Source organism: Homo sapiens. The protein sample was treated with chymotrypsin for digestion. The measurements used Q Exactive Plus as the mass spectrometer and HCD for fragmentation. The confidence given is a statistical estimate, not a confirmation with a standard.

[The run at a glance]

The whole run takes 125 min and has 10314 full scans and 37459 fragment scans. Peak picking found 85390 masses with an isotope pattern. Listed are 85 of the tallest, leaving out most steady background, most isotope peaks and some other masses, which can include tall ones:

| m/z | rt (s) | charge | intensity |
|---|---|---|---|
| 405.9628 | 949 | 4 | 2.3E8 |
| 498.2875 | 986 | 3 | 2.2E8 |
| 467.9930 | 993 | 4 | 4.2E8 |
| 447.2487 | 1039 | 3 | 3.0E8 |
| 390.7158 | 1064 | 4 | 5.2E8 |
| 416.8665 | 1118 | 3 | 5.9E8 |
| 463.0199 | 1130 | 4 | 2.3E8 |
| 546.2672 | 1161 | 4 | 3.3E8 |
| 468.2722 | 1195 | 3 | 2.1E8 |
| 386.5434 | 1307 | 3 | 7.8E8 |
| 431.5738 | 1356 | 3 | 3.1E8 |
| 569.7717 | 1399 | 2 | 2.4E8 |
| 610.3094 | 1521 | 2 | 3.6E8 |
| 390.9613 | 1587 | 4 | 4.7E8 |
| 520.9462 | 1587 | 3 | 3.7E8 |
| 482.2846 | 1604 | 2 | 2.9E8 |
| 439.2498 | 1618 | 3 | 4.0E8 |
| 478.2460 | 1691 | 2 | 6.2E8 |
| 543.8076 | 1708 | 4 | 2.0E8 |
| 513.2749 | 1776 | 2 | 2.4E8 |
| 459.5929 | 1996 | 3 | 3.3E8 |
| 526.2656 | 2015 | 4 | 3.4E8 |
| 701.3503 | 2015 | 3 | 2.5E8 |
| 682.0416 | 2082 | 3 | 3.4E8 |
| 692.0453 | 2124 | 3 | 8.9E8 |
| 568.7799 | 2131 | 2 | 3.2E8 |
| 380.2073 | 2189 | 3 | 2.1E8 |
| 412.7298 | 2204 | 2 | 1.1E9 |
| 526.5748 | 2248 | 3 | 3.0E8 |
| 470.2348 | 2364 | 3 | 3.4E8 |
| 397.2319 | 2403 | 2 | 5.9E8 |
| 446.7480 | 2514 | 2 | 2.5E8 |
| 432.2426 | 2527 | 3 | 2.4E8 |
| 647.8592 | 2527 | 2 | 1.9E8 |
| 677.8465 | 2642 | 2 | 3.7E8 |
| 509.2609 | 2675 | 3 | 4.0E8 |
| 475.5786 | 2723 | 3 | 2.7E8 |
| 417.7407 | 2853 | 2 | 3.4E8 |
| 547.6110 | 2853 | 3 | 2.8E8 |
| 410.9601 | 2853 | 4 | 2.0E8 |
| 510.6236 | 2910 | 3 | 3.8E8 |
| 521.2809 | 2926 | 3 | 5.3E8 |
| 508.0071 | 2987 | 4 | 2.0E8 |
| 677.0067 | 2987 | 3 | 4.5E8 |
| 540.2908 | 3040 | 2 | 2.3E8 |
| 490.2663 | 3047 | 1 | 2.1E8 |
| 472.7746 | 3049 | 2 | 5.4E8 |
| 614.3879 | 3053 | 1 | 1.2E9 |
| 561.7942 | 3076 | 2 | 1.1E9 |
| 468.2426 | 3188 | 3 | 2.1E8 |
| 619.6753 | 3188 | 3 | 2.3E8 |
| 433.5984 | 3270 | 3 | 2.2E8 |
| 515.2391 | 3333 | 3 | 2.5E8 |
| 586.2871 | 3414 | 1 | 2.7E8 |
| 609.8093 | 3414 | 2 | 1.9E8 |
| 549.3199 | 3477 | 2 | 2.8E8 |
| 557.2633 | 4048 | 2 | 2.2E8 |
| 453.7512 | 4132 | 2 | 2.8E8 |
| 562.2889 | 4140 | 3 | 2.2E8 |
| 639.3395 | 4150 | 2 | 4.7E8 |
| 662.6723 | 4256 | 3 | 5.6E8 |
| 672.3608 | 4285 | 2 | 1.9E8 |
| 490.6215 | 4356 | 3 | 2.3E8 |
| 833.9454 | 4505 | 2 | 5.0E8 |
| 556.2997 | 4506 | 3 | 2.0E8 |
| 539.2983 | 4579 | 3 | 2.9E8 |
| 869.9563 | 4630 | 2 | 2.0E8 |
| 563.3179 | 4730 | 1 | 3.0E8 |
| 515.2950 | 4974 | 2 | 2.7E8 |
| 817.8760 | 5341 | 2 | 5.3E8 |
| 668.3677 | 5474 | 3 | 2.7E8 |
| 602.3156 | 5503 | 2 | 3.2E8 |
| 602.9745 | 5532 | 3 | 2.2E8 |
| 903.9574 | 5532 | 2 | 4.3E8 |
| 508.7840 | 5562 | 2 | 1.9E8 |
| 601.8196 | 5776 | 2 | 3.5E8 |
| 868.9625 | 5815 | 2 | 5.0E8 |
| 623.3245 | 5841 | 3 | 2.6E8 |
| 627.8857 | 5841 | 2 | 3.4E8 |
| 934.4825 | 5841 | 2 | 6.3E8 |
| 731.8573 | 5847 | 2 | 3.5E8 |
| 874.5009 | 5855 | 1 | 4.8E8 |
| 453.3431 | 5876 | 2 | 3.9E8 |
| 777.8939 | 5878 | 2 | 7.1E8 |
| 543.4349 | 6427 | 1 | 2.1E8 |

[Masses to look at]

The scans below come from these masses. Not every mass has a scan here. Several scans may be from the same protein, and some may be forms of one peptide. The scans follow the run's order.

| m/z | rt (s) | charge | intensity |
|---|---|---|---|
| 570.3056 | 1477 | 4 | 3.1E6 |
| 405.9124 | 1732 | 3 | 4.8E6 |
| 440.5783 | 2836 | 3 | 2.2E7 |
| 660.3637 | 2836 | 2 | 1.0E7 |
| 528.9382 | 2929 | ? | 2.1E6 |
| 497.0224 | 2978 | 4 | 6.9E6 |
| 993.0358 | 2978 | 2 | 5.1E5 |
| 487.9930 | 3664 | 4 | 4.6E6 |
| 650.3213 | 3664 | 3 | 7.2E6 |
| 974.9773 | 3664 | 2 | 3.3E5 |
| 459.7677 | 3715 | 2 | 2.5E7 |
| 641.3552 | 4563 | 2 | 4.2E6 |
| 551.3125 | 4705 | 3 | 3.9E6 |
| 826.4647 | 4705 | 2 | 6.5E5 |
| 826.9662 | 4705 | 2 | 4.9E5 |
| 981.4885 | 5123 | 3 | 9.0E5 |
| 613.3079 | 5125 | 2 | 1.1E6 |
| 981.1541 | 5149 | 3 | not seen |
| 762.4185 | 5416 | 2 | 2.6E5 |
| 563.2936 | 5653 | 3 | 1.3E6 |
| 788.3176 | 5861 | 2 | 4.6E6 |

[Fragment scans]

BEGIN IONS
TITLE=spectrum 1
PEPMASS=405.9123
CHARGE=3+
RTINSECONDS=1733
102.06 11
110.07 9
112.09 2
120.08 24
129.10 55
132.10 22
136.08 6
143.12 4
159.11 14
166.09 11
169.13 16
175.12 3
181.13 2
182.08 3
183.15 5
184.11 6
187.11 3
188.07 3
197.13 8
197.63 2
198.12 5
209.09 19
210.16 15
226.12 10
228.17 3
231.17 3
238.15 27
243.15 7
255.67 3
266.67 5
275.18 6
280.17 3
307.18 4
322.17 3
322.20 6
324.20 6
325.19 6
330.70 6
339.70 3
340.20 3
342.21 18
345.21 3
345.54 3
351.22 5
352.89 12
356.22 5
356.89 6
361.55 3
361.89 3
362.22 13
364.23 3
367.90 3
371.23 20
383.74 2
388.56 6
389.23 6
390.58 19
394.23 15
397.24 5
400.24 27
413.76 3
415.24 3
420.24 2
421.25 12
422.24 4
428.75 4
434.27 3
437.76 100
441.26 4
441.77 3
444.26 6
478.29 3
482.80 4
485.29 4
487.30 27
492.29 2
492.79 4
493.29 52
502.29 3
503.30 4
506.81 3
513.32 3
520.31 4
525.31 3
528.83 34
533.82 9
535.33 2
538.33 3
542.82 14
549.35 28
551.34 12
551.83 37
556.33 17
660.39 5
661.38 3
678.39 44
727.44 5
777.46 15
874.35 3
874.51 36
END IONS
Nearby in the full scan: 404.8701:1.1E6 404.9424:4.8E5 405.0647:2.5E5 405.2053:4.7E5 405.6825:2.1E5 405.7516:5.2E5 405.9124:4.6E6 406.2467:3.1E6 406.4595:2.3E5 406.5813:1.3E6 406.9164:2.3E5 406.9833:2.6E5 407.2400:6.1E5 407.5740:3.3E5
Top candidate: NKVPVEKRVF
Assignment confidence: very high, 99%
From: DNA topoisomerase 1 (TOP1, P11387)
Peak annotations: 437.76 y7++ | 678.39 y5 | 874.51 y7 | 549.35 y4 | 400.24 precursor-NH3+++ | 487.30 y8++ | 120.08 immonium F | 342.21 b3 | 169.13 int VP-CO | 777.46 y6 | 542.82 y9-NH3++ | 421.25 y3 | 551.34 y9++ | 166.09 y1 | 102.06 immonium E | 226.12 b2-NH3 | 197.13 int VP | 243.15 b2 | 389.23 y6++ | 324.20 b3-H2O | 325.19 b3-NH3 | 275.18 y4++ | 330.70 y5-H2O++ | 266.67 y4-NH3++ | 660.39 y5-H2O | 428.75 y7-H2O++ | 422.24 b4-NH3 | 538.33 b5 | 367.90 y9+++ | 478.29 y8-H2O++ | 228.17 int KV | 339.70 y5++ | 513.32 int VEKR | 112.09 immonium R-NH3

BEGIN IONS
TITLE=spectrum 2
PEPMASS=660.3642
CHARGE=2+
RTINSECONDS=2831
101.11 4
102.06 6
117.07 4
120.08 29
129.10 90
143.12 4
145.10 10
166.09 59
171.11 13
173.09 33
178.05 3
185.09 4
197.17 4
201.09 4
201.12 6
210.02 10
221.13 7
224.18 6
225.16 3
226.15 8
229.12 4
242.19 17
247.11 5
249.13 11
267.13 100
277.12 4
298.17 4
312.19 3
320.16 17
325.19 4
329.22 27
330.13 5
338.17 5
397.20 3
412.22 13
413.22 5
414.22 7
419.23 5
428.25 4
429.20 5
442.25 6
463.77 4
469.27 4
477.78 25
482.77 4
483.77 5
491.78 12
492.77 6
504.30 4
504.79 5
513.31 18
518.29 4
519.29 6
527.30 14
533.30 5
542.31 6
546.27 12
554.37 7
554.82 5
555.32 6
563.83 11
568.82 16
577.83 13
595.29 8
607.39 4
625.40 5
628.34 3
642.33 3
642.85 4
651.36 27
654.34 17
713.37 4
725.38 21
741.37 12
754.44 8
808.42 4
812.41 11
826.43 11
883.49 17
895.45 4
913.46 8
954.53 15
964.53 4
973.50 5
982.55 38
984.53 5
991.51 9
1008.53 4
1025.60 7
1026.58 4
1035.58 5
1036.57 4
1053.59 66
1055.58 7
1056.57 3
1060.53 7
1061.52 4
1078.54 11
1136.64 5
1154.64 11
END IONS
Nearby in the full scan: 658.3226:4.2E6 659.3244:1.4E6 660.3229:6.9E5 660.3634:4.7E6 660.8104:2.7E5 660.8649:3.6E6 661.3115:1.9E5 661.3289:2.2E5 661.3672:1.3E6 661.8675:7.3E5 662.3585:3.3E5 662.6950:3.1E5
Top candidate: KLSPKAEEVATF
Assignment confidence: very high, 99%
From: DNA topoisomerase 1 (TOP1, P11387)
Peak annotations: 267.13 y2 | 1053.59 b10 | 166.09 y1 | 982.55 b9 | 173.09 int AT | 120.08 immonium F | 329.22 b3 | 651.36 precursor-H2O++ | 320.16 y3-H2O | 242.19 b2 | 654.34 int PKAEEV | 883.49 b8 | 568.82 b11-H2O++ | 527.30 b10++ | 171.11 int VA | 577.83 b11++ | 491.78 b9++ | 249.13 y2-H2O | 1154.64 b11 | 1078.54 y10 | 145.10 int AT-CO | 991.51 y9 | 754.44 b7 | 226.15 int PK | 1025.60 a10 | 1060.53 y10-H2O | 554.37 b5 | 201.12 int LS | 224.18 b2-H2O | 442.25 b8++ | 102.06 immonium E | 625.40 b6 | 1136.64 b11-H2O | 338.17 y3 | 1035.58 b10-H2O | 419.23 y4-H2O | 429.20 int AEEV | 330.13 int AEE | 973.50 y9-H2O | 229.12 int EV | 607.39 b6-H2O | 185.09 int SP | 482.77 b9-H2O++ | 298.17 int LSP | 1061.52 y10-NH3 | 1036.57 b10-NH3 | 143.12 int VA-CO | 201.09 int AE | 518.29 b10-H2O++ | 101.11 a1 | 225.16 b2-NH3 | 312.19 b3-NH3

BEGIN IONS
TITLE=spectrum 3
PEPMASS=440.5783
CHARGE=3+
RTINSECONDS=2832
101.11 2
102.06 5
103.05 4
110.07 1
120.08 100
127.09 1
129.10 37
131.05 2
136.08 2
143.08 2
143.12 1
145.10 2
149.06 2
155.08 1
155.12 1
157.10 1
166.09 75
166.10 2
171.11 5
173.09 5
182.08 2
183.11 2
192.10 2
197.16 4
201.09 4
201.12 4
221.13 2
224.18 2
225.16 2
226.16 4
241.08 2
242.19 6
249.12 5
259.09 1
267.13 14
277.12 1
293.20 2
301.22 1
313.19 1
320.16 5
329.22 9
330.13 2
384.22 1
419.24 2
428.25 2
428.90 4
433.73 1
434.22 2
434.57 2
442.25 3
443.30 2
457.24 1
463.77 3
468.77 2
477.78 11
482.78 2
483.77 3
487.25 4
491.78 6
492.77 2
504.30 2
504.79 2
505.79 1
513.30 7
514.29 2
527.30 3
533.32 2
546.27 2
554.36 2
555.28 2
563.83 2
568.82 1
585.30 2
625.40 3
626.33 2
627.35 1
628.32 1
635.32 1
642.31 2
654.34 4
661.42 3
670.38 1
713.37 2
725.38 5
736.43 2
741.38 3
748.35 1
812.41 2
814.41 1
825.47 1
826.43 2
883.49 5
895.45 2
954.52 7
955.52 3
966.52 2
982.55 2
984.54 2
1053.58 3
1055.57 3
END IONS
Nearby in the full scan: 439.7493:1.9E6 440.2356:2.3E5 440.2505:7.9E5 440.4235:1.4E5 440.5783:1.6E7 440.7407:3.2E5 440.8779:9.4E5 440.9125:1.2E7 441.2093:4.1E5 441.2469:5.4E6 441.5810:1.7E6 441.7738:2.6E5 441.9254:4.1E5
Same neutral mass as scan 2, at another charge and at about the same time. Recurring here: scan 2's b6, b8, b8++, b9, b9++, b10++, y1 and y2.
Top candidate: KLSPKAEEVATF
Assignment confidence: very high, 99%
From: DNA topoisomerase 1 (TOP1, P11387)
Peak annotations: 120.08 immonium F | 166.09 y1 | 267.13 y2 | 329.22 b3 | 491.78 b9++ | 242.19 b2 | 173.09 int AT | 171.11 int VA | 249.12 y2-H2O | 883.49 b8 | 320.16 y3-H2O | 102.06 immonium E | 226.16 int PK | 201.12 int LS | 201.09 int AE | 487.25 y9-H2O++ | 654.34 int PKAEEV | 527.30 b10++ | 442.25 b8++ | 625.40 b6 | 330.13 int AEE | 982.55 b9 | 241.08 int EE-H2O | 554.36 b5 | 434.57 precursor-H2O+++ | 555.28 int PKAEE | 101.11 a1 | 225.16 b2-NH3 | 145.10 int AT-CO | 224.18 b2-H2O | 482.78 b9-H2O++ | 183.11 int LS-H2O | 736.43 b7-H2O | 568.82 b11-H2O++ | 259.09 int EE | 143.12 int VA-CO | 155.08 int AT-H2O | 433.73 b8-NH3++ | 313.19 int SPK | 748.35 y7-H2O | 384.22 int SPKA | 301.22 a3

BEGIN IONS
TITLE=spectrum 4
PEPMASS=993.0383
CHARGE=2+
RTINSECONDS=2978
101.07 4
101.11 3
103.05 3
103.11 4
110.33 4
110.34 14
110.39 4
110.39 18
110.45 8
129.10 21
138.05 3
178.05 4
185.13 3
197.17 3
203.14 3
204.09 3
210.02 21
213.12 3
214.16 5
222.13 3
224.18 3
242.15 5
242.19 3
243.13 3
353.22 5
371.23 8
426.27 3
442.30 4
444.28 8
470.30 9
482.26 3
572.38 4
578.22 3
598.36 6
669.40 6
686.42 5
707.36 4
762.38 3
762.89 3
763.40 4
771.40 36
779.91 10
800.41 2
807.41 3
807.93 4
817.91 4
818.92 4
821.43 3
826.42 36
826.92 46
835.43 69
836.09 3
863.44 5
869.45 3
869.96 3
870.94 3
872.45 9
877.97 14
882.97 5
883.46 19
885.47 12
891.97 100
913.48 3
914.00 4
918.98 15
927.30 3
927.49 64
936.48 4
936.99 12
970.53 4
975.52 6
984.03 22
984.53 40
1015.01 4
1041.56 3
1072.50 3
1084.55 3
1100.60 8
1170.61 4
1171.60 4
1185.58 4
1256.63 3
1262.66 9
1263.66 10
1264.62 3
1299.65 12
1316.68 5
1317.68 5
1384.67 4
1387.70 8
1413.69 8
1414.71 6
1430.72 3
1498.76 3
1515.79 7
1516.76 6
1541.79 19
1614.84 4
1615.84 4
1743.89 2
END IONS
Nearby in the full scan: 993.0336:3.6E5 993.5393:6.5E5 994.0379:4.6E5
Top candidate: KLEVQATDREENKQIAL
Assignment confidence: very high, 99%
From: DNA topoisomerase 1 (TOP1, P11387)
Peak annotations: 891.97 b15++ | 835.43 b14++ | 927.49 b16++ | 826.92 b14-NH3++ | 984.53 precursor-NH3++ | 826.42 b14-H2O++ | 771.40 b13++ | 984.03 precursor-H2O++ | 883.46 b15-NH3++ | 1541.79 b13 | 918.98 b16-NH3++ | 1299.65 b11 | 885.47 b8 | 470.30 b4 | 872.45 y15++ | 371.23 b3 | 1387.70 y12 | 1100.60 y9 | 1413.69 b12 | 444.28 y4 | 1515.79 y13 | 598.36 b5 | 669.40 b6 | 1317.68 y11 isotope | 214.16 int QI-CO | 1316.68 y11 | 353.22 b3-H2O | 882.97 b15-H2O++ | 242.15 int QI | 863.44 y15-H2O++ | 686.42 y6 | 707.36 b12++ | 807.93 y14++ | 1615.84 y14 isotope | 572.38 y5 | 1170.61 b10 | 1614.84 y14 | 101.07 immonium Q | 442.30 a4 | 185.13 y2-H2O | 242.19 b2 | 762.89 b13-NH3++ | 203.14 y2 | 426.27 y4-H2O | 1498.76 y13-NH3 | 1041.56 b9 | 243.13 int LE | 101.11 a1 | 224.18 b2-H2O | 762.38 b13-H2O++ | 1743.89 y15

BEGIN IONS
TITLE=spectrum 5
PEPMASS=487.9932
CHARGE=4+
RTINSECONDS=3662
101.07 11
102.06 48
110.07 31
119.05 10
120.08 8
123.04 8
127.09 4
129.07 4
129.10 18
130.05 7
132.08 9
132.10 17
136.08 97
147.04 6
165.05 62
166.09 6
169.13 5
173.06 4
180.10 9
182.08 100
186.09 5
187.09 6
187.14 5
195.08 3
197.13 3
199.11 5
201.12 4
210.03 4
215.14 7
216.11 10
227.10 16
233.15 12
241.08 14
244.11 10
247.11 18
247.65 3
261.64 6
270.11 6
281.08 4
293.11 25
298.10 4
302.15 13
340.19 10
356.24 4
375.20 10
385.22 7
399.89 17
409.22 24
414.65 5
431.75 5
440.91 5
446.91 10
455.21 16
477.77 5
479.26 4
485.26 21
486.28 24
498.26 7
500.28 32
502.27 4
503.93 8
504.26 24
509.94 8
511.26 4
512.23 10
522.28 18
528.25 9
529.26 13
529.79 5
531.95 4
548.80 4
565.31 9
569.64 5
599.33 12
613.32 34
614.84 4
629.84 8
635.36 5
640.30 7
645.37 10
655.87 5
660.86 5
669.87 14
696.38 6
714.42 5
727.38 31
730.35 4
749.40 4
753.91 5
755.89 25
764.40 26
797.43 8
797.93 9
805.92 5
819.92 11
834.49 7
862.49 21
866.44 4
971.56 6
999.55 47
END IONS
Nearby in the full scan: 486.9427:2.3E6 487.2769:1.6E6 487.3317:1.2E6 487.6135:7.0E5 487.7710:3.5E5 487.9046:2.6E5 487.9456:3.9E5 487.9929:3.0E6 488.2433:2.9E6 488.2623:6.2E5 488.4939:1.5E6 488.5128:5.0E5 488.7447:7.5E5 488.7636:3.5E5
Top candidate: RVEHINLHPELDGQEY
Assignment confidence: very high, 99%
From: DNA topoisomerase 1 (TOP1, P11387)
Peak annotations: 182.08 y1 | 136.08 immonium Y | 102.06 immonium E | 999.55 b8 | 613.32 b10++ | 500.28 b8++ | 110.07 immonium H | 727.38 b12++ | 755.89 b13++ | 293.11 y2-H2O | 409.22 b10+++ | 504.26 b13+++ | 485.26 b12+++ | 862.49 b7 | 522.28 b4 | 455.21 int PELD | 227.10 int PE | 669.87 b11++ | 819.92 b14++ | 101.07 immonium Q | 340.19 int PEL | 512.23 int PELDG | 375.20 b6++ | 446.91 b11+++ | 120.08 b2-NH3++ | 834.49 a7 | 385.22 b3 | 640.30 int PELDGQ | 261.64 b4++ | 431.75 b7++ | 186.09 int GQ | 660.86 b11-H2O++ | 635.36 b5 | 199.11 int PE-CO | 173.06 int DG | 548.80 b9++ | 749.40 b6 | 479.26 int VEHI

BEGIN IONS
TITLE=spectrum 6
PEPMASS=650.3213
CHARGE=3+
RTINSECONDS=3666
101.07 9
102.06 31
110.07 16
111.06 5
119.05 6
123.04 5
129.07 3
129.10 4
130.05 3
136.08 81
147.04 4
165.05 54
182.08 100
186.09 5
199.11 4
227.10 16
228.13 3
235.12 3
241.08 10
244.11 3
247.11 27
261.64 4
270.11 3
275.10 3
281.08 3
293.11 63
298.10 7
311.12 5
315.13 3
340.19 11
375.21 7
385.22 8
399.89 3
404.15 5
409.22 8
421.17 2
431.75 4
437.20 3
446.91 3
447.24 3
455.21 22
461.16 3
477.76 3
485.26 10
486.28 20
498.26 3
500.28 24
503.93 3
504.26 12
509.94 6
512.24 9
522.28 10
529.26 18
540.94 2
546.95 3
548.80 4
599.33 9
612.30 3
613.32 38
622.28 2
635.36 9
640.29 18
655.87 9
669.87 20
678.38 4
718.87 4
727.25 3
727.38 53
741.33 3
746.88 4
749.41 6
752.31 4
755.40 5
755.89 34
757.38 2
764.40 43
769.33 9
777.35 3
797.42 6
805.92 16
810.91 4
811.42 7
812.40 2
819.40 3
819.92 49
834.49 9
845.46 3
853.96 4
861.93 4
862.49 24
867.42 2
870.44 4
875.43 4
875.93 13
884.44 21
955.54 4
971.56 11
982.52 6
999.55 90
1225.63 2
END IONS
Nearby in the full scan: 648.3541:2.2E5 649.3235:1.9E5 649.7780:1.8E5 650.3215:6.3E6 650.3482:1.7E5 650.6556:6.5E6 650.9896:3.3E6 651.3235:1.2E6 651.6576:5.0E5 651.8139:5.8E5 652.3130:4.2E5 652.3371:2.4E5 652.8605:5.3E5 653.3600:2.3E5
Same neutral mass as scan 5, in a different charge state and at about the same time. Shared peaks include scan 5's b8++, b9++, b10++, b11++, b12++, b13++, b14++ and y1.
Top candidate: RVEHINLHPELDGQEY
Assignment confidence: very high, 99%
From: DNA topoisomerase 1 (TOP1, P11387)
Peak annotations: 182.08 y1 | 999.55 b8 | 136.08 immonium Y | 293.11 y2-H2O | 727.38 b12++ | 819.92 b14++ | 613.32 b10++ | 755.89 b13++ | 102.06 immonium E | 862.49 b7 | 500.28 b8++ | 455.21 int PELD | 884.44 b15++ | 669.87 b11++ | 640.29 int PELDGQ | 110.07 immonium H | 227.10 int PE | 875.93 b15-NH3++ | 504.26 b4-H2O | 971.56 a8 | 340.19 int PEL | 522.28 b4 | 834.49 a7 | 635.36 b5 | 101.07 immonium Q | 512.24 int PELDG | 385.22 b3 | 375.21 b6++ | 811.42 b14-H2O++ isotope | 749.41 b6 | 982.52 b8-NH3 | 311.12 y2 | 186.09 int GQ | 261.64 b4++ | 548.80 b9++ | 810.91 b14-H2O++ | 718.87 b12-NH3++ | 431.75 b7++ | 875.43 b15-H2O++ | 199.11 int PE-CO | 746.88 b13-H2O++ | 235.12 int HP | 228.13 int IN | 845.46 b7-NH3 | 315.13 int GQE | 421.17 y3-H2O

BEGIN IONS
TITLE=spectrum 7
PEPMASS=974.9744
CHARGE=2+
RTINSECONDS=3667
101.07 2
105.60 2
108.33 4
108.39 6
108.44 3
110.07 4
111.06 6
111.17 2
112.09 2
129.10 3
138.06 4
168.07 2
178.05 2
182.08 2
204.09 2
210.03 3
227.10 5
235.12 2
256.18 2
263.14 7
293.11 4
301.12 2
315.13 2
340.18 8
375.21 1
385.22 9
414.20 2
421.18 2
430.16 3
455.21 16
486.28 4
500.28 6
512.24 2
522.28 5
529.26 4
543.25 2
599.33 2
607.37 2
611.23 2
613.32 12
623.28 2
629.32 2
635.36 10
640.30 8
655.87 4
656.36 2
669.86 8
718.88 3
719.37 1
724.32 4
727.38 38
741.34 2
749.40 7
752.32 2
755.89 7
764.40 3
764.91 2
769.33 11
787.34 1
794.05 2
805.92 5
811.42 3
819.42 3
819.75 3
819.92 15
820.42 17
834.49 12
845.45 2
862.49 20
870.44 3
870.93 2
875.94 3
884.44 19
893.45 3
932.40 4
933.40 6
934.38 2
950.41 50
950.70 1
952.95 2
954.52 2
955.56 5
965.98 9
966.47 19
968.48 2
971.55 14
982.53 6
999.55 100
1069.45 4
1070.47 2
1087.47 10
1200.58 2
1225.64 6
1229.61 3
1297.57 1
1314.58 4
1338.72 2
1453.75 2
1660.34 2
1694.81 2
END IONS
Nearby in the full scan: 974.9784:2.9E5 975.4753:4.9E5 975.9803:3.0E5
Same neutral mass as scan 6, at another charge and at about the same time. The peaks in common include scan 6's b8++, b10++, b11++, b12++, b13++, b14++, b15++ and y1.
Top candidate: RVEHINLHPELDGQEY
Assignment confidence: very high, 99%
From: DNA topoisomerase 1 (TOP1, P11387)
Peak annotations: 999.55 b8 | 950.41 y8 | 727.38 b12++ | 862.49 b7 | 966.47 precursor-NH3++ | 884.44 b15++ | 820.42 b14++ isotope | 455.21 int PELD | 819.92 b14++ | 971.55 a8 | 613.32 b10++ | 834.49 a7 | 635.36 b5 | 1087.47 y9 | 965.98 precursor-H2O++ | 385.22 b3 | 640.30 int PELDGQ | 669.86 b11++ | 340.18 int PEL | 749.40 b6 | 755.89 b13++ | 982.53 b8-NH3 | 500.28 b8++ | 1225.64 b10 | 522.28 b4 | 227.10 int PE | 1314.58 y11 | 1069.45 y9-H2O | 724.32 y6 | 293.11 y2-H2O | 110.07 immonium H | 932.40 y8-H2O | 430.16 int DGQE | 875.94 b15-NH3++ | 1453.75 b12 | 301.12 int DGQ | 182.08 y1 | 414.20 int LDGQ | 607.37 a5 | 315.13 int GQE | 512.24 int PELDG | 611.23 y5 | 845.45 b7-NH3 | 256.18 b2 | 421.18 y3-H2O | 235.12 int HP | 112.09 immonium R-NH3 | 1338.72 b11 | 101.07 immonium Q | 1297.57 y11-NH3

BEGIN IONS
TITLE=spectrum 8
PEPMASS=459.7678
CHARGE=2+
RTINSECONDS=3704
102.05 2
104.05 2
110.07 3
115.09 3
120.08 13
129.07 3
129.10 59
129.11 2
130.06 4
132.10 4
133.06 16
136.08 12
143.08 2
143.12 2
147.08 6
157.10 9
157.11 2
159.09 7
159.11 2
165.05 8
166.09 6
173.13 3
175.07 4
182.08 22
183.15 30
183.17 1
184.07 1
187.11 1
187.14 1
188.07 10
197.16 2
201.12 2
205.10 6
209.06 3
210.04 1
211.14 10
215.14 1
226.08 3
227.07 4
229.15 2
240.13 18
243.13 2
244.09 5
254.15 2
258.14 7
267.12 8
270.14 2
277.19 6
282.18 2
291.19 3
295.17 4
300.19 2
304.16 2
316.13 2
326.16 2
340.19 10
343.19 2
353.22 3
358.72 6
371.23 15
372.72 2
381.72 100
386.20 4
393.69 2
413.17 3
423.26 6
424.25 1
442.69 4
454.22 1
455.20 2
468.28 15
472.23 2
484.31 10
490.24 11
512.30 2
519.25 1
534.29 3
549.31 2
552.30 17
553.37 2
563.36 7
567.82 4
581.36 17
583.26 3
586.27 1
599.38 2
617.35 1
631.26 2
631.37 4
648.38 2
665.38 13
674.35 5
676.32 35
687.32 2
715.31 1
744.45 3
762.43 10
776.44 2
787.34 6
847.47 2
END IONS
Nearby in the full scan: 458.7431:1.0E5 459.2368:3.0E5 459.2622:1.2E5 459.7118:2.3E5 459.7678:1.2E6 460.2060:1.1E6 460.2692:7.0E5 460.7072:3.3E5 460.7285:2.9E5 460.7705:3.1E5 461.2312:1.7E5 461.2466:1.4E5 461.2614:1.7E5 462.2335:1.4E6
Top candidate: GVPIEKIY
Assignment confidence: high, 95%
From: DNA topoisomerase 1 (TOP1, P11387)
Peak annotations: 381.72 y6++ | 129.10 a2 | 182.08 y1 | 581.36 int PIEKI | 552.30 y4 | 371.23 int IEK | 468.28 int PIEK | 665.38 y5 | 136.08 immonium Y | 484.31 int IEKI | 762.43 y6 | 340.19 int PIE | 157.10 b2 | 423.26 y3 | 295.17 y2 | 534.29 y4-H2O | 353.22 int IEK-H2O | 102.05 immonium E | 254.15 b3 | 372.72 y6-H2O++

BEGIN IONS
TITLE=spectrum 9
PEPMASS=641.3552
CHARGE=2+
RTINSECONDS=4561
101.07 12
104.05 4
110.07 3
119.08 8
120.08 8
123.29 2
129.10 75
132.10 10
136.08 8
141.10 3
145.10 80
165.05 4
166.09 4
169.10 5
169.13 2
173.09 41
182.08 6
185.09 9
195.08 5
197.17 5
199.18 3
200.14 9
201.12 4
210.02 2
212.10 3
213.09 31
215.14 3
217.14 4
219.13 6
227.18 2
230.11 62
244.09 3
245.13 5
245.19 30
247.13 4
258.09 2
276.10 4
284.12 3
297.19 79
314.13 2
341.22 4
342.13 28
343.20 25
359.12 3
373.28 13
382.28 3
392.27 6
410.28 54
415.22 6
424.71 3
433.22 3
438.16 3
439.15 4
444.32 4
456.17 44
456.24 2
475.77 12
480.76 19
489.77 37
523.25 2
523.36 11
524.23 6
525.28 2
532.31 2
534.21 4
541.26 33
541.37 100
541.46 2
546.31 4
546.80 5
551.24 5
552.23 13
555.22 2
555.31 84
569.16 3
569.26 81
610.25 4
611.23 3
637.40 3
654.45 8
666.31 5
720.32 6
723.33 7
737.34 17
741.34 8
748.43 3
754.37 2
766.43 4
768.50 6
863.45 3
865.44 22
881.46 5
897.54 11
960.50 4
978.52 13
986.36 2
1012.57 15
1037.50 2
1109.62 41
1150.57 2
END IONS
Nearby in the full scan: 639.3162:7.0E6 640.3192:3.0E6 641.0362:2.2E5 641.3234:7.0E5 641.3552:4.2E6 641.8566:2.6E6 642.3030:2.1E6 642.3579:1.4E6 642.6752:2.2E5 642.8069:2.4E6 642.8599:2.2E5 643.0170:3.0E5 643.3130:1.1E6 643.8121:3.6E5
Top candidate: TAPDENIPAKIL
Assignment confidence: very high, 99%
From: DNA topoisomerase 1 (TOP1, P11387)
Peak annotations: 541.37 y5 | 555.31 y10++ | 569.26 int PDENI | 145.10 a2 | 297.19 int PAK | 410.28 int IPAK | 456.17 int PDEN | 173.09 b2 | 1109.62 y10 | 245.19 y2 | 342.13 int PDE | 1012.57 y9 | 373.28 y3 | 897.54 y8 | 132.10 y1 | 654.45 y6 | 741.34 b7 | 723.33 b7-H2O | 768.50 y7 | 546.80 y10-NH3++ | 666.31 int PDENIP | 546.31 y10-H2O++ | 444.32 y4 | 610.25 b6-H2O | 284.12 int APD | 359.12 int DEN | 611.23 b6-NH3 | 227.18 y2-H2O

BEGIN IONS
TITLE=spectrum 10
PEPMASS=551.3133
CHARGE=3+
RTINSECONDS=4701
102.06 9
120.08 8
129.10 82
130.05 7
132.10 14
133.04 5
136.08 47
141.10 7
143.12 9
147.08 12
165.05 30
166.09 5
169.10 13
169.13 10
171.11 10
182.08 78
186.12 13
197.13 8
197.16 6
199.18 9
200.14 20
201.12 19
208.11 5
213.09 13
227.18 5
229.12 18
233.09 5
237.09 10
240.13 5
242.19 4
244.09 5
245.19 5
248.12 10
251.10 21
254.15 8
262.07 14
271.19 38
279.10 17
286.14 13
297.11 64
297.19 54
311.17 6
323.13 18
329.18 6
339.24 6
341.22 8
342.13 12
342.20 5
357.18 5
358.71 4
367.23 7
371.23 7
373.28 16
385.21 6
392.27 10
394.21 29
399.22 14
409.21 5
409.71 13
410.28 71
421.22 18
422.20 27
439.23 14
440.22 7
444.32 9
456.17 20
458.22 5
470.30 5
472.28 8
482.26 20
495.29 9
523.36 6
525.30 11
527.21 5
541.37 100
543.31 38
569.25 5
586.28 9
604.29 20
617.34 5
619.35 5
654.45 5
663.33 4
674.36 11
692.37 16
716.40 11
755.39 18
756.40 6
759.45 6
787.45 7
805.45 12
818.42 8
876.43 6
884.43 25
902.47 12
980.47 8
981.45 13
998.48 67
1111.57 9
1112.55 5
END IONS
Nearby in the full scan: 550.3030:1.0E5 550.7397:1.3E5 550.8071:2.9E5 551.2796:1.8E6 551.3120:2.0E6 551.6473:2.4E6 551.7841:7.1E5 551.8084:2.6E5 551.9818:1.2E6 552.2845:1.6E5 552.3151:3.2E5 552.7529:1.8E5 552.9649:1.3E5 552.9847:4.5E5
Relative to scan 9, this peptide measures about 370.22 Da heavier. Shared peaks include scan 9's y1, y2, y3, y4, y5 and y6. Shifted by that mass: scan 9's b2 to 543.31 (b5 here), b7 to 1111.57 (b10 here).
Top candidate: KELTAPDENIPAKIL
Assignment confidence: very high, 99%
From: DNA topoisomerase 1 (TOP1, P11387)
Peak annotations: 541.37 y5 | 410.28 int IPAK | 998.48 b9 | 297.19 int PAK | 543.31 b5 | 271.19 y5++ | 884.43 b8 | 456.17 int PDEN | 755.39 b7 | 373.28 y3 | 132.10 y1 | 981.45 b9-NH3 | 342.13 int PDE | 525.30 b5-H2O | 1111.57 b10 | 102.06 immonium E | 444.32 y4 | 980.47 b9-H2O | 472.28 b4 | 371.23 b3 | 569.25 int PDENI | 357.18 int ENI | 227.18 y2-H2O | 654.45 y6 | 245.19 y2 | 240.13 b2-H2O

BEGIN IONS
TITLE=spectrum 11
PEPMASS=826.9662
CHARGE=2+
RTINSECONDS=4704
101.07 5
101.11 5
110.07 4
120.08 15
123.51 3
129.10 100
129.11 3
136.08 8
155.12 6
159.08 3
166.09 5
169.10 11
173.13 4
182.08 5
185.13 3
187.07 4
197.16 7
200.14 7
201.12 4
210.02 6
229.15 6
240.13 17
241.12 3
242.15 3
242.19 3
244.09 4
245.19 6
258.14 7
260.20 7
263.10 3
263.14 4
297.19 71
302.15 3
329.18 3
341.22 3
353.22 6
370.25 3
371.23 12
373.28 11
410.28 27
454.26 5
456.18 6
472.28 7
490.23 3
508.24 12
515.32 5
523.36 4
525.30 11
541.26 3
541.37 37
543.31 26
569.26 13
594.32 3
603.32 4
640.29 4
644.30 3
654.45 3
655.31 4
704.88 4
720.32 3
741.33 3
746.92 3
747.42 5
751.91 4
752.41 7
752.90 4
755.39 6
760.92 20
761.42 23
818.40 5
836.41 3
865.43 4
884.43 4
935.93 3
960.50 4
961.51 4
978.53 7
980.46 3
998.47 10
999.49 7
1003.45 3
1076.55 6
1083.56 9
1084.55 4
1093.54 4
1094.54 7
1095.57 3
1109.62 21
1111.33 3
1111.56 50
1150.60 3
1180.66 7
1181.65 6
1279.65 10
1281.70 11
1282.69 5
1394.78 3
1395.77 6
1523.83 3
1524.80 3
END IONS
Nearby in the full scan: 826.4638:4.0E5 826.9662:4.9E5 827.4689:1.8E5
Top candidate: KELTAPDENIPAKIL with an M+1 precursor
Assignment confidence: very high, 99%
From: DNA topoisomerase 1 (TOP1, P11387)
Peak annotations: 297.19 int PAK | 1111.56 b10 | 541.37 y5 | 410.28 int IPAK | 543.31 b5 | 761.42 b14++ isotope | 1109.62 y10 | 760.92 b14++ | 240.13 b2-H2O | 569.26 int PDENI | 371.23 b3 | 373.28 y3 | 525.30 b5-H2O | 1281.70 y12 | 998.47 b9 | 1279.65 b12 | 1083.56 a10 | 258.14 b2 | 472.28 b4 | 1094.54 b10-NH3 | 1180.66 y11 | 752.41 b14-H2O++ isotope | 353.22 b3-H2O | 245.19 y2 | 755.39 b7 | 101.11 a1 | 454.26 b4-H2O | 515.32 a5 | 751.91 b14-H2O++ | 884.43 b8 | 1394.78 y13 | 1523.83 y14 | 654.45 y6 | 241.12 b2-NH3 | 980.46 b9-H2O

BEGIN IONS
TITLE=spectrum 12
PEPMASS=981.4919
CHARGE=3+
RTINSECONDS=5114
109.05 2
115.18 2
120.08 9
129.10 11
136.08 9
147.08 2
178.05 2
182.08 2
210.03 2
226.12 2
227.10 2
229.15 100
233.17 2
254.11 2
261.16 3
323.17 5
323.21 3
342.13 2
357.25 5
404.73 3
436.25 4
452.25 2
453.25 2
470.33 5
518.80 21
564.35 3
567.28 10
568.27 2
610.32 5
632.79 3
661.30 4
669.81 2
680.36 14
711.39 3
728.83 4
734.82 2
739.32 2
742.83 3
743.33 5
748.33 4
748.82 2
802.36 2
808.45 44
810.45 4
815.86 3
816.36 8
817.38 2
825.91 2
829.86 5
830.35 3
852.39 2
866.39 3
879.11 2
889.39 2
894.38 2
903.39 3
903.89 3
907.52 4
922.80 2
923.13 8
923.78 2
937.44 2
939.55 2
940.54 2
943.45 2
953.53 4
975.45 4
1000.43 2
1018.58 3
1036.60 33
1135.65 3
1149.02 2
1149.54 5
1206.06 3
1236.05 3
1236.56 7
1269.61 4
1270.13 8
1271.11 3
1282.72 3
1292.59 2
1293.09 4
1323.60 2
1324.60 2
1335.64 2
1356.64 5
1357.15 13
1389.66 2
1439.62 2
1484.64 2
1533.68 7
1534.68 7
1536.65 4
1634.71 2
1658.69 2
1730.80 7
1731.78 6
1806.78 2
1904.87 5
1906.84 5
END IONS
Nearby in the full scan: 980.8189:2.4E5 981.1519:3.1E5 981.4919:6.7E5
Top candidate: SSPPQIKDEPEDDGYFVPPKEDIKPL with an M+2 precursor
Assignment confidence: high, 90%
From: DNA topoisomerase 1 (TOP1, P11387)
Peak annotations: 229.15 y2 | 1036.60 y9 | 518.80 y9++ | 680.36 int PPKEDI | 1357.15 b24++ isotope | 567.28 int PPKED | 120.08 immonium F | 136.08 immonium Y | 923.13 y24+++ isotope | 1356.64 b24++ | 1904.87 b17 | 470.33 y4 | 323.17 int PPQ | 357.25 y3 | 610.32 b6 | 829.86 b15++ | 748.33 b14++ | 436.25 int PPQI | 1293.09 b23++ isotope | 1135.65 y10 | 903.89 b16++ isotope | 564.35 int PPQIK | 323.21 int PPK | 1236.05 b22++ | 1282.72 y11 | 1018.58 y9-H2O | 903.39 b16++ | 254.11 b3-H2O | 342.13 int DEP | 147.08 a2 | 227.10 int EP | 922.80 y24+++ | 939.55 y8 | 1658.69 b15 | 894.38 b16-H2O++ | 739.32 b14-H2O++ | 226.12 int PQ | 1324.60 b12 isotope | 1323.60 b12 | 452.25 int PPKE | 1292.59 b23++

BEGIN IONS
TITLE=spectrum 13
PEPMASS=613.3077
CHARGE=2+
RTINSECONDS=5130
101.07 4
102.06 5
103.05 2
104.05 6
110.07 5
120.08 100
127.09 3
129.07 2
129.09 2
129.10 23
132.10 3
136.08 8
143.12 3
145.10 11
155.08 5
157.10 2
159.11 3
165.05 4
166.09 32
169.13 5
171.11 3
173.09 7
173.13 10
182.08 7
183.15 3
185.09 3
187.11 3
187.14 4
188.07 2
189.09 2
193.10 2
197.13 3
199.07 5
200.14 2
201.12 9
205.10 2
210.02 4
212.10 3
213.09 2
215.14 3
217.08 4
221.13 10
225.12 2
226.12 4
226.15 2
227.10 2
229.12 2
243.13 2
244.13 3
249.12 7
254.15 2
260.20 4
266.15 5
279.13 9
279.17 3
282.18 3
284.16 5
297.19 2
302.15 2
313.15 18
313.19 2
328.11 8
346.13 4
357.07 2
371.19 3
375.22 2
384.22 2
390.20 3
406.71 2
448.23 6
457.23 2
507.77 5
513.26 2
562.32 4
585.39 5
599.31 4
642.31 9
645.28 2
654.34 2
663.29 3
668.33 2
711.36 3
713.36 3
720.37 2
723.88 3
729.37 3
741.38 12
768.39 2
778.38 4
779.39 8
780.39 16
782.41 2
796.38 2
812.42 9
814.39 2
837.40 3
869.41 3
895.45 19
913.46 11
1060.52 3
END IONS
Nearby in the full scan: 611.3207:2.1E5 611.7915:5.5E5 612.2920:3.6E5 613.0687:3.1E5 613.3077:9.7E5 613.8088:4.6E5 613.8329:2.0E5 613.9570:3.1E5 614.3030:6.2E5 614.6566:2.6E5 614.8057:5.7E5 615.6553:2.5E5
Top candidate: SPKAEEVATFF
Assignment confidence: very high, 99%
From: DNA topoisomerase 1 (TOP1, P11387)
Peak annotations: 120.08 immonium F | 166.09 y1 | 895.45 b9-H2O | 313.15 y2 | 741.38 b7 | 145.10 int AT-CO | 913.46 b9 | 221.13 int TF-CO | 642.31 b6 | 812.42 b8 | 201.12 int EV-CO | 249.12 int TF | 173.09 int AT | 448.23 b9-H2O++ | 102.06 immonium E | 155.08 int AT-H2O | 171.11 int VA | 143.12 int VA-CO | 371.19 b7++ | 185.09 b2 | 1060.52 b10 | 313.19 b3 | 297.19 int PKA | 406.71 b8++ | 226.15 int PK | 229.12 int EV | 157.10 a2 | 384.22 b4 | 457.23 b9++ | 513.26 b5 | 200.14 int KA | 654.34 int PKAEEV

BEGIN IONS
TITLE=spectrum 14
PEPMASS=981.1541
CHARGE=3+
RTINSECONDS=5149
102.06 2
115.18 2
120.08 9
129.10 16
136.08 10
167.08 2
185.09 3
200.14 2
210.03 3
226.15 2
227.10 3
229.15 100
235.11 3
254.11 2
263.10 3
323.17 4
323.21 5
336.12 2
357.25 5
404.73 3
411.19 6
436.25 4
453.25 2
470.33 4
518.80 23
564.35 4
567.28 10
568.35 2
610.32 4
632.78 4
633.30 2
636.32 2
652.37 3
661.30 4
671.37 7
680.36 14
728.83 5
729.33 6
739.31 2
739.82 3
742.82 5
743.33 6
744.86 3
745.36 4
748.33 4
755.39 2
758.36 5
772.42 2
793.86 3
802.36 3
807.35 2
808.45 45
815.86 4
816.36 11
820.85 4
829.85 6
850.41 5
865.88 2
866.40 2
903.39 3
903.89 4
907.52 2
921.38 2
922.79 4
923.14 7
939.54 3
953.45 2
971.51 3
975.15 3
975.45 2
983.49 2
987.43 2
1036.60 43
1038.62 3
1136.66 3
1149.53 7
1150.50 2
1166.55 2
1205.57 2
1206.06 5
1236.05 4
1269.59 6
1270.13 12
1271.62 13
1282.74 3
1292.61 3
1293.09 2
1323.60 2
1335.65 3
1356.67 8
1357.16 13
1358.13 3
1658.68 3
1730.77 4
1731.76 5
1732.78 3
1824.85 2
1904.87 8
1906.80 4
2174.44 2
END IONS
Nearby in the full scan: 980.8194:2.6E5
Top candidate: SSPPQIKDEPEDDGYFVPPKEDIKPL with an M+1 precursor
Assignment confidence: high, 90%
From: DNA topoisomerase 1 (TOP1, P11387)
Peak annotations: 229.15 y2 | 1036.60 y9 | 518.80 y9++ | 680.36 int PPKEDI | 136.08 immonium Y | 567.28 int PPKED | 120.08 immonium F | 1356.67 b24++ | 1904.87 b17 | 829.85 b15++ | 357.25 y3 | 323.21 int PPK | 470.33 y4 | 922.79 y24+++ | 903.89 b16++ isotope | 436.25 int PPQI | 610.32 b6 | 323.17 int PPQ | 564.35 int PPQIK | 1236.05 b22++ | 820.85 b15-H2O++ | 748.33 b14++ | 1292.61 b23++ | 185.09 int SP | 903.39 b16++ | 975.15 precursor-NH3+++ | 739.82 b14-NH3++ | 227.10 int EP | 939.54 y8 | 1282.74 y11 | 254.11 b3-H2O | 1323.60 b12 | 102.06 immonium E | 167.08 int SP-H2O | 226.15 int PK | 336.12 int DGY | 568.35 y10++ | 739.31 b14-H2O++

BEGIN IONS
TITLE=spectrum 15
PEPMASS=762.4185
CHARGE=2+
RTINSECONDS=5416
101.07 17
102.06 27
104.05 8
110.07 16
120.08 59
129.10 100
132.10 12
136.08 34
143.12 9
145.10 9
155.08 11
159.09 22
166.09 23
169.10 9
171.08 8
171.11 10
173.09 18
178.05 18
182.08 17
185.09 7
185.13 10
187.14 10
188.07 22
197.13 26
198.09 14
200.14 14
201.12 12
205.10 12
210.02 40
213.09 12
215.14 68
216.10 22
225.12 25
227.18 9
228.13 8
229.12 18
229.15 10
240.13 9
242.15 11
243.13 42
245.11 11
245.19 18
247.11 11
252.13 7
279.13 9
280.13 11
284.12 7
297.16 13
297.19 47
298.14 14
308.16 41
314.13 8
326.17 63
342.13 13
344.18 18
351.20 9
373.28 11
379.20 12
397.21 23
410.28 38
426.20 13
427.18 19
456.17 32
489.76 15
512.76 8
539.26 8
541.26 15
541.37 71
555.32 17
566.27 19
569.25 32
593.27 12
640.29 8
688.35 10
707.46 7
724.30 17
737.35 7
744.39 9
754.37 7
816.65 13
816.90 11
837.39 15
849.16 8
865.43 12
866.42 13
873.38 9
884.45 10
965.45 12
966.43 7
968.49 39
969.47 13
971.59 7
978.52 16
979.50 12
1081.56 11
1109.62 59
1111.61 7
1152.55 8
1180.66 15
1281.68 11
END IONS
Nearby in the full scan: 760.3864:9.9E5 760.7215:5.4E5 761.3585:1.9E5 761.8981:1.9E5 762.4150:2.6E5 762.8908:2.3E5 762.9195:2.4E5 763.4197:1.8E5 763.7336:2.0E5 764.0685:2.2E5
Against scan 10, this peptide measures about 128.10 Da lighter. Shared peaks include scan 10's y1, y2, y3 and y5. Moved by the same mass: scan 10's b3 to 243.13 (b2 here), b4 to 344.18 (b3 here).
Top candidate: ELTAPDENIPAKIL
Assignment confidence: very high, 99%
From: DNA topoisomerase 1 (TOP1, P11387)
Peak annotations: 541.37 y5 | 215.14 a2 | 326.17 b3-H2O | 1109.62 y10 | 297.19 int PAK | 243.13 b2 | 410.28 int IPAK | 569.25 int PDENI | 456.17 int PDEN | 102.06 a1 | 225.12 b2-H2O | 397.21 b4-H2O | 344.18 b3 | 245.19 y2 | 555.32 y10++ | 1180.66 y11 | 342.13 int PDE | 965.45 b9-H2O | 132.10 y1 | 373.28 y3 | 227.18 y2-H2O | 284.12 int APD | 966.43 b9-NH3

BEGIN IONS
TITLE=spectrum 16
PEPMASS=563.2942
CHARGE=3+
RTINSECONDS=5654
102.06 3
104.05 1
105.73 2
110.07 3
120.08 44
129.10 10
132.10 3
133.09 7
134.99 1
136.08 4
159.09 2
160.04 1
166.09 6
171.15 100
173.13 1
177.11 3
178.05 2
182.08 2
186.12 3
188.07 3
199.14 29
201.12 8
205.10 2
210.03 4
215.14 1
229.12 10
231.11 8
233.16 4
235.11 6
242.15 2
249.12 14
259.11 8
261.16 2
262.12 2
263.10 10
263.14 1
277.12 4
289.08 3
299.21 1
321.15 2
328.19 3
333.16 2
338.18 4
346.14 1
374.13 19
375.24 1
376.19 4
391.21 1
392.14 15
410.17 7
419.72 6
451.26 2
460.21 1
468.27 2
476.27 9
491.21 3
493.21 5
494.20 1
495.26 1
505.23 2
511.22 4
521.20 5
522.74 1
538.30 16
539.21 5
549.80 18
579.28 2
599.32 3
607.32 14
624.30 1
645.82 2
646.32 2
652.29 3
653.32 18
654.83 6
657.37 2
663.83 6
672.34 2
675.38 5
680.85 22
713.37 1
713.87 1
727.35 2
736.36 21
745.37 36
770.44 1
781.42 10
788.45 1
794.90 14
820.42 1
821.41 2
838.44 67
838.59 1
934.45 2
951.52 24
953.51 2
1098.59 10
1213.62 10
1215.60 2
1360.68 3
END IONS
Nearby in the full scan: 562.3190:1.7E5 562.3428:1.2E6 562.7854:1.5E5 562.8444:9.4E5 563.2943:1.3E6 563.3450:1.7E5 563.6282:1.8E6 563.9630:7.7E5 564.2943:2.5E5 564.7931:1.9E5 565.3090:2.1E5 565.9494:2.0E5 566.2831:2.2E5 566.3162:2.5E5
Top candidate: VVEFDFLGKDSIRY
Assignment confidence: very high, 99%
From: DNA topoisomerase 1 (TOP1, P11387)
Peak annotations: 171.15 a2 | 838.44 y7 | 120.08 immonium F | 745.37 y12++ | 199.14 b2 | 951.52 y8 | 680.85 y11++ | 736.36 y12-H2O++ | 374.13 int EFD-H2O | 653.32 y5 | 549.80 y9++ | 538.30 y4 | 392.14 int EFD | 794.90 y13++ | 607.32 y10++ | 249.12 int EF-CO | 263.10 int FD | 781.42 y6 | 1213.62 y10 | 1098.59 y9 | 229.12 int VE | 476.27 y8++ | 201.12 int SI | 259.11 int EF-H2O | 410.17 int FDF | 235.11 int FD-CO | 419.72 y7++ | 539.21 int EFDF | 277.12 int EF | 233.16 int FL-CO | 338.18 y2 | 376.19 int VEF | 136.08 immonium Y | 102.06 immonium E | 186.12 int GK | 1360.68 y11 | 328.19 b3 | 491.21 int VEFD | 821.41 y7-NH3 | 451.26 y3 | 182.08 y1 | 261.16 int FL | 321.15 y2-NH3 | 391.21 y6++ | 173.13 int SI-CO | 820.42 y7-H2O | 299.21 int LGK

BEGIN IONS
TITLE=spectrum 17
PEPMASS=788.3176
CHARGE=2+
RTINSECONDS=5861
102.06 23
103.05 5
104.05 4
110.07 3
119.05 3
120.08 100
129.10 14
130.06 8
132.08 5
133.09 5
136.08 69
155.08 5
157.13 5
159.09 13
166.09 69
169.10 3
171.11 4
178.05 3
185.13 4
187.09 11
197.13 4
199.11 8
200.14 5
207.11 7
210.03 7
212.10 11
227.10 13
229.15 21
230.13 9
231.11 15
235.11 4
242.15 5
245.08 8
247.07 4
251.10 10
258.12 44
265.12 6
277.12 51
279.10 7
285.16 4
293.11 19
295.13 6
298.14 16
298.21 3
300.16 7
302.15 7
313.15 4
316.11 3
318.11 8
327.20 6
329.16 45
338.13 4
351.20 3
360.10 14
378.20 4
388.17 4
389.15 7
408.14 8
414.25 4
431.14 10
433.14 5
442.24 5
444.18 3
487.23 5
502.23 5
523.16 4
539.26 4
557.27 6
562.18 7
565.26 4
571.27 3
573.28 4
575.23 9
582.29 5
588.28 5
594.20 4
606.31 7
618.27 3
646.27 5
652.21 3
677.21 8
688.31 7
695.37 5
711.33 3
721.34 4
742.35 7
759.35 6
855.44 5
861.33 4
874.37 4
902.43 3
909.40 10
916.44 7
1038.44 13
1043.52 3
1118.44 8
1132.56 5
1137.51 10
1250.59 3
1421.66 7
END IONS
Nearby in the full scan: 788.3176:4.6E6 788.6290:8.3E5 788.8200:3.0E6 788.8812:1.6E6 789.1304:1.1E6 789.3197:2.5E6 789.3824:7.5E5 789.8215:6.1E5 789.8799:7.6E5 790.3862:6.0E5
Top candidate: AWAIDMADEDYEF
Assignment confidence: very high, 99%
From: DNA topoisomerase 1 (TOP1, P11387)
Peak annotations: 120.08 immonium F | 136.08 immonium Y | 166.09 y1 | 277.12 y2-H2O | 329.16 b3 | 258.12 b2 | 102.06 immonium E | 293.11 int YE | 360.10 int DED | 159.09 immonium W | 251.10 int DY-CO | 431.14 int ADED | 230.13 a2 | 318.11 int DMA | 245.08 int DE | 1118.44 b10 | 408.14 int EDY | 300.16 int AID | 279.10 int DY | 688.31 b6 | 265.12 int YE-CO | 295.13 y2 | 759.35 b7 | 557.27 b5 | 442.24 b4 | 157.13 int AI-CO | 433.14 int DMAD | 104.05 immonium M | 185.13 int AI | 247.07 int DM | 539.26 b5-H2O | 523.16 int DEDY | 874.37 b8 | 316.11 int ADE

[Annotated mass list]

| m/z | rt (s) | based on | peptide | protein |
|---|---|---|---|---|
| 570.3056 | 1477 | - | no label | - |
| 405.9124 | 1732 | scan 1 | NKVPVEKRVF | TOP1 |
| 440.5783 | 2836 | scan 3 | KLSPKAEEVATF | TOP1 |
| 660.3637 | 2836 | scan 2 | KLSPKAEEVATF | TOP1 |
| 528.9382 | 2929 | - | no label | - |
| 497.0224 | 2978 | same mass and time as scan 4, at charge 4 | KLEVQATDREENKQIAL | TOP1 |
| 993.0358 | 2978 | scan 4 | KLEVQATDREENKQIAL | TOP1 |
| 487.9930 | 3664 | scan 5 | RVEHINLHPELDGQEY | TOP1 |
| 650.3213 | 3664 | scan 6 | RVEHINLHPELDGQEY | TOP1 |
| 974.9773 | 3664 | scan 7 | RVEHINLHPELDGQEY | TOP1 |
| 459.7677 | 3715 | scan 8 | GVPIEKIY | TOP1 |
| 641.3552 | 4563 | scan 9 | TAPDENIPAKIL | TOP1 |
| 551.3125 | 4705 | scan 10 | KELTAPDENIPAKIL | TOP1 |
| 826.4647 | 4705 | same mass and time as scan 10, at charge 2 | KELTAPDENIPAKIL | TOP1 |
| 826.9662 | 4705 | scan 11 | KELTAPDENIPAKIL with an M+1 precursor | TOP1 |
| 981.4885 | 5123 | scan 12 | SSPPQIKDEPEDDGYFVPPKEDIKPL with an M+2 precursor | TOP1 |
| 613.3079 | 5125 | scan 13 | SPKAEEVATFF | TOP1 |
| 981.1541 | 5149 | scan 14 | SSPPQIKDEPEDDGYFVPPKEDIKPL with an M+1 precursor | TOP1 |
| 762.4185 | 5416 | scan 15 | ELTAPDENIPAKIL | TOP1 |
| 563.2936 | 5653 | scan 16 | VVEFDFLGKDSIRY | TOP1 |
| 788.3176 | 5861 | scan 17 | AWAIDMADEDYEF | TOP1 |

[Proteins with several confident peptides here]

- Scans 1, 2, 3, 4, 5, 6, 7, 8, 9, 10, 11, 12, 13, 14, 15, 16 and 17: 12 peptides of DNA topoisomerase 1 (TOP1, P11387). These scans cover residues 111-136, 248-260, 508-537, 539-548, 603-617, 700-716, 737-744 and 753-765 of its 765 residues.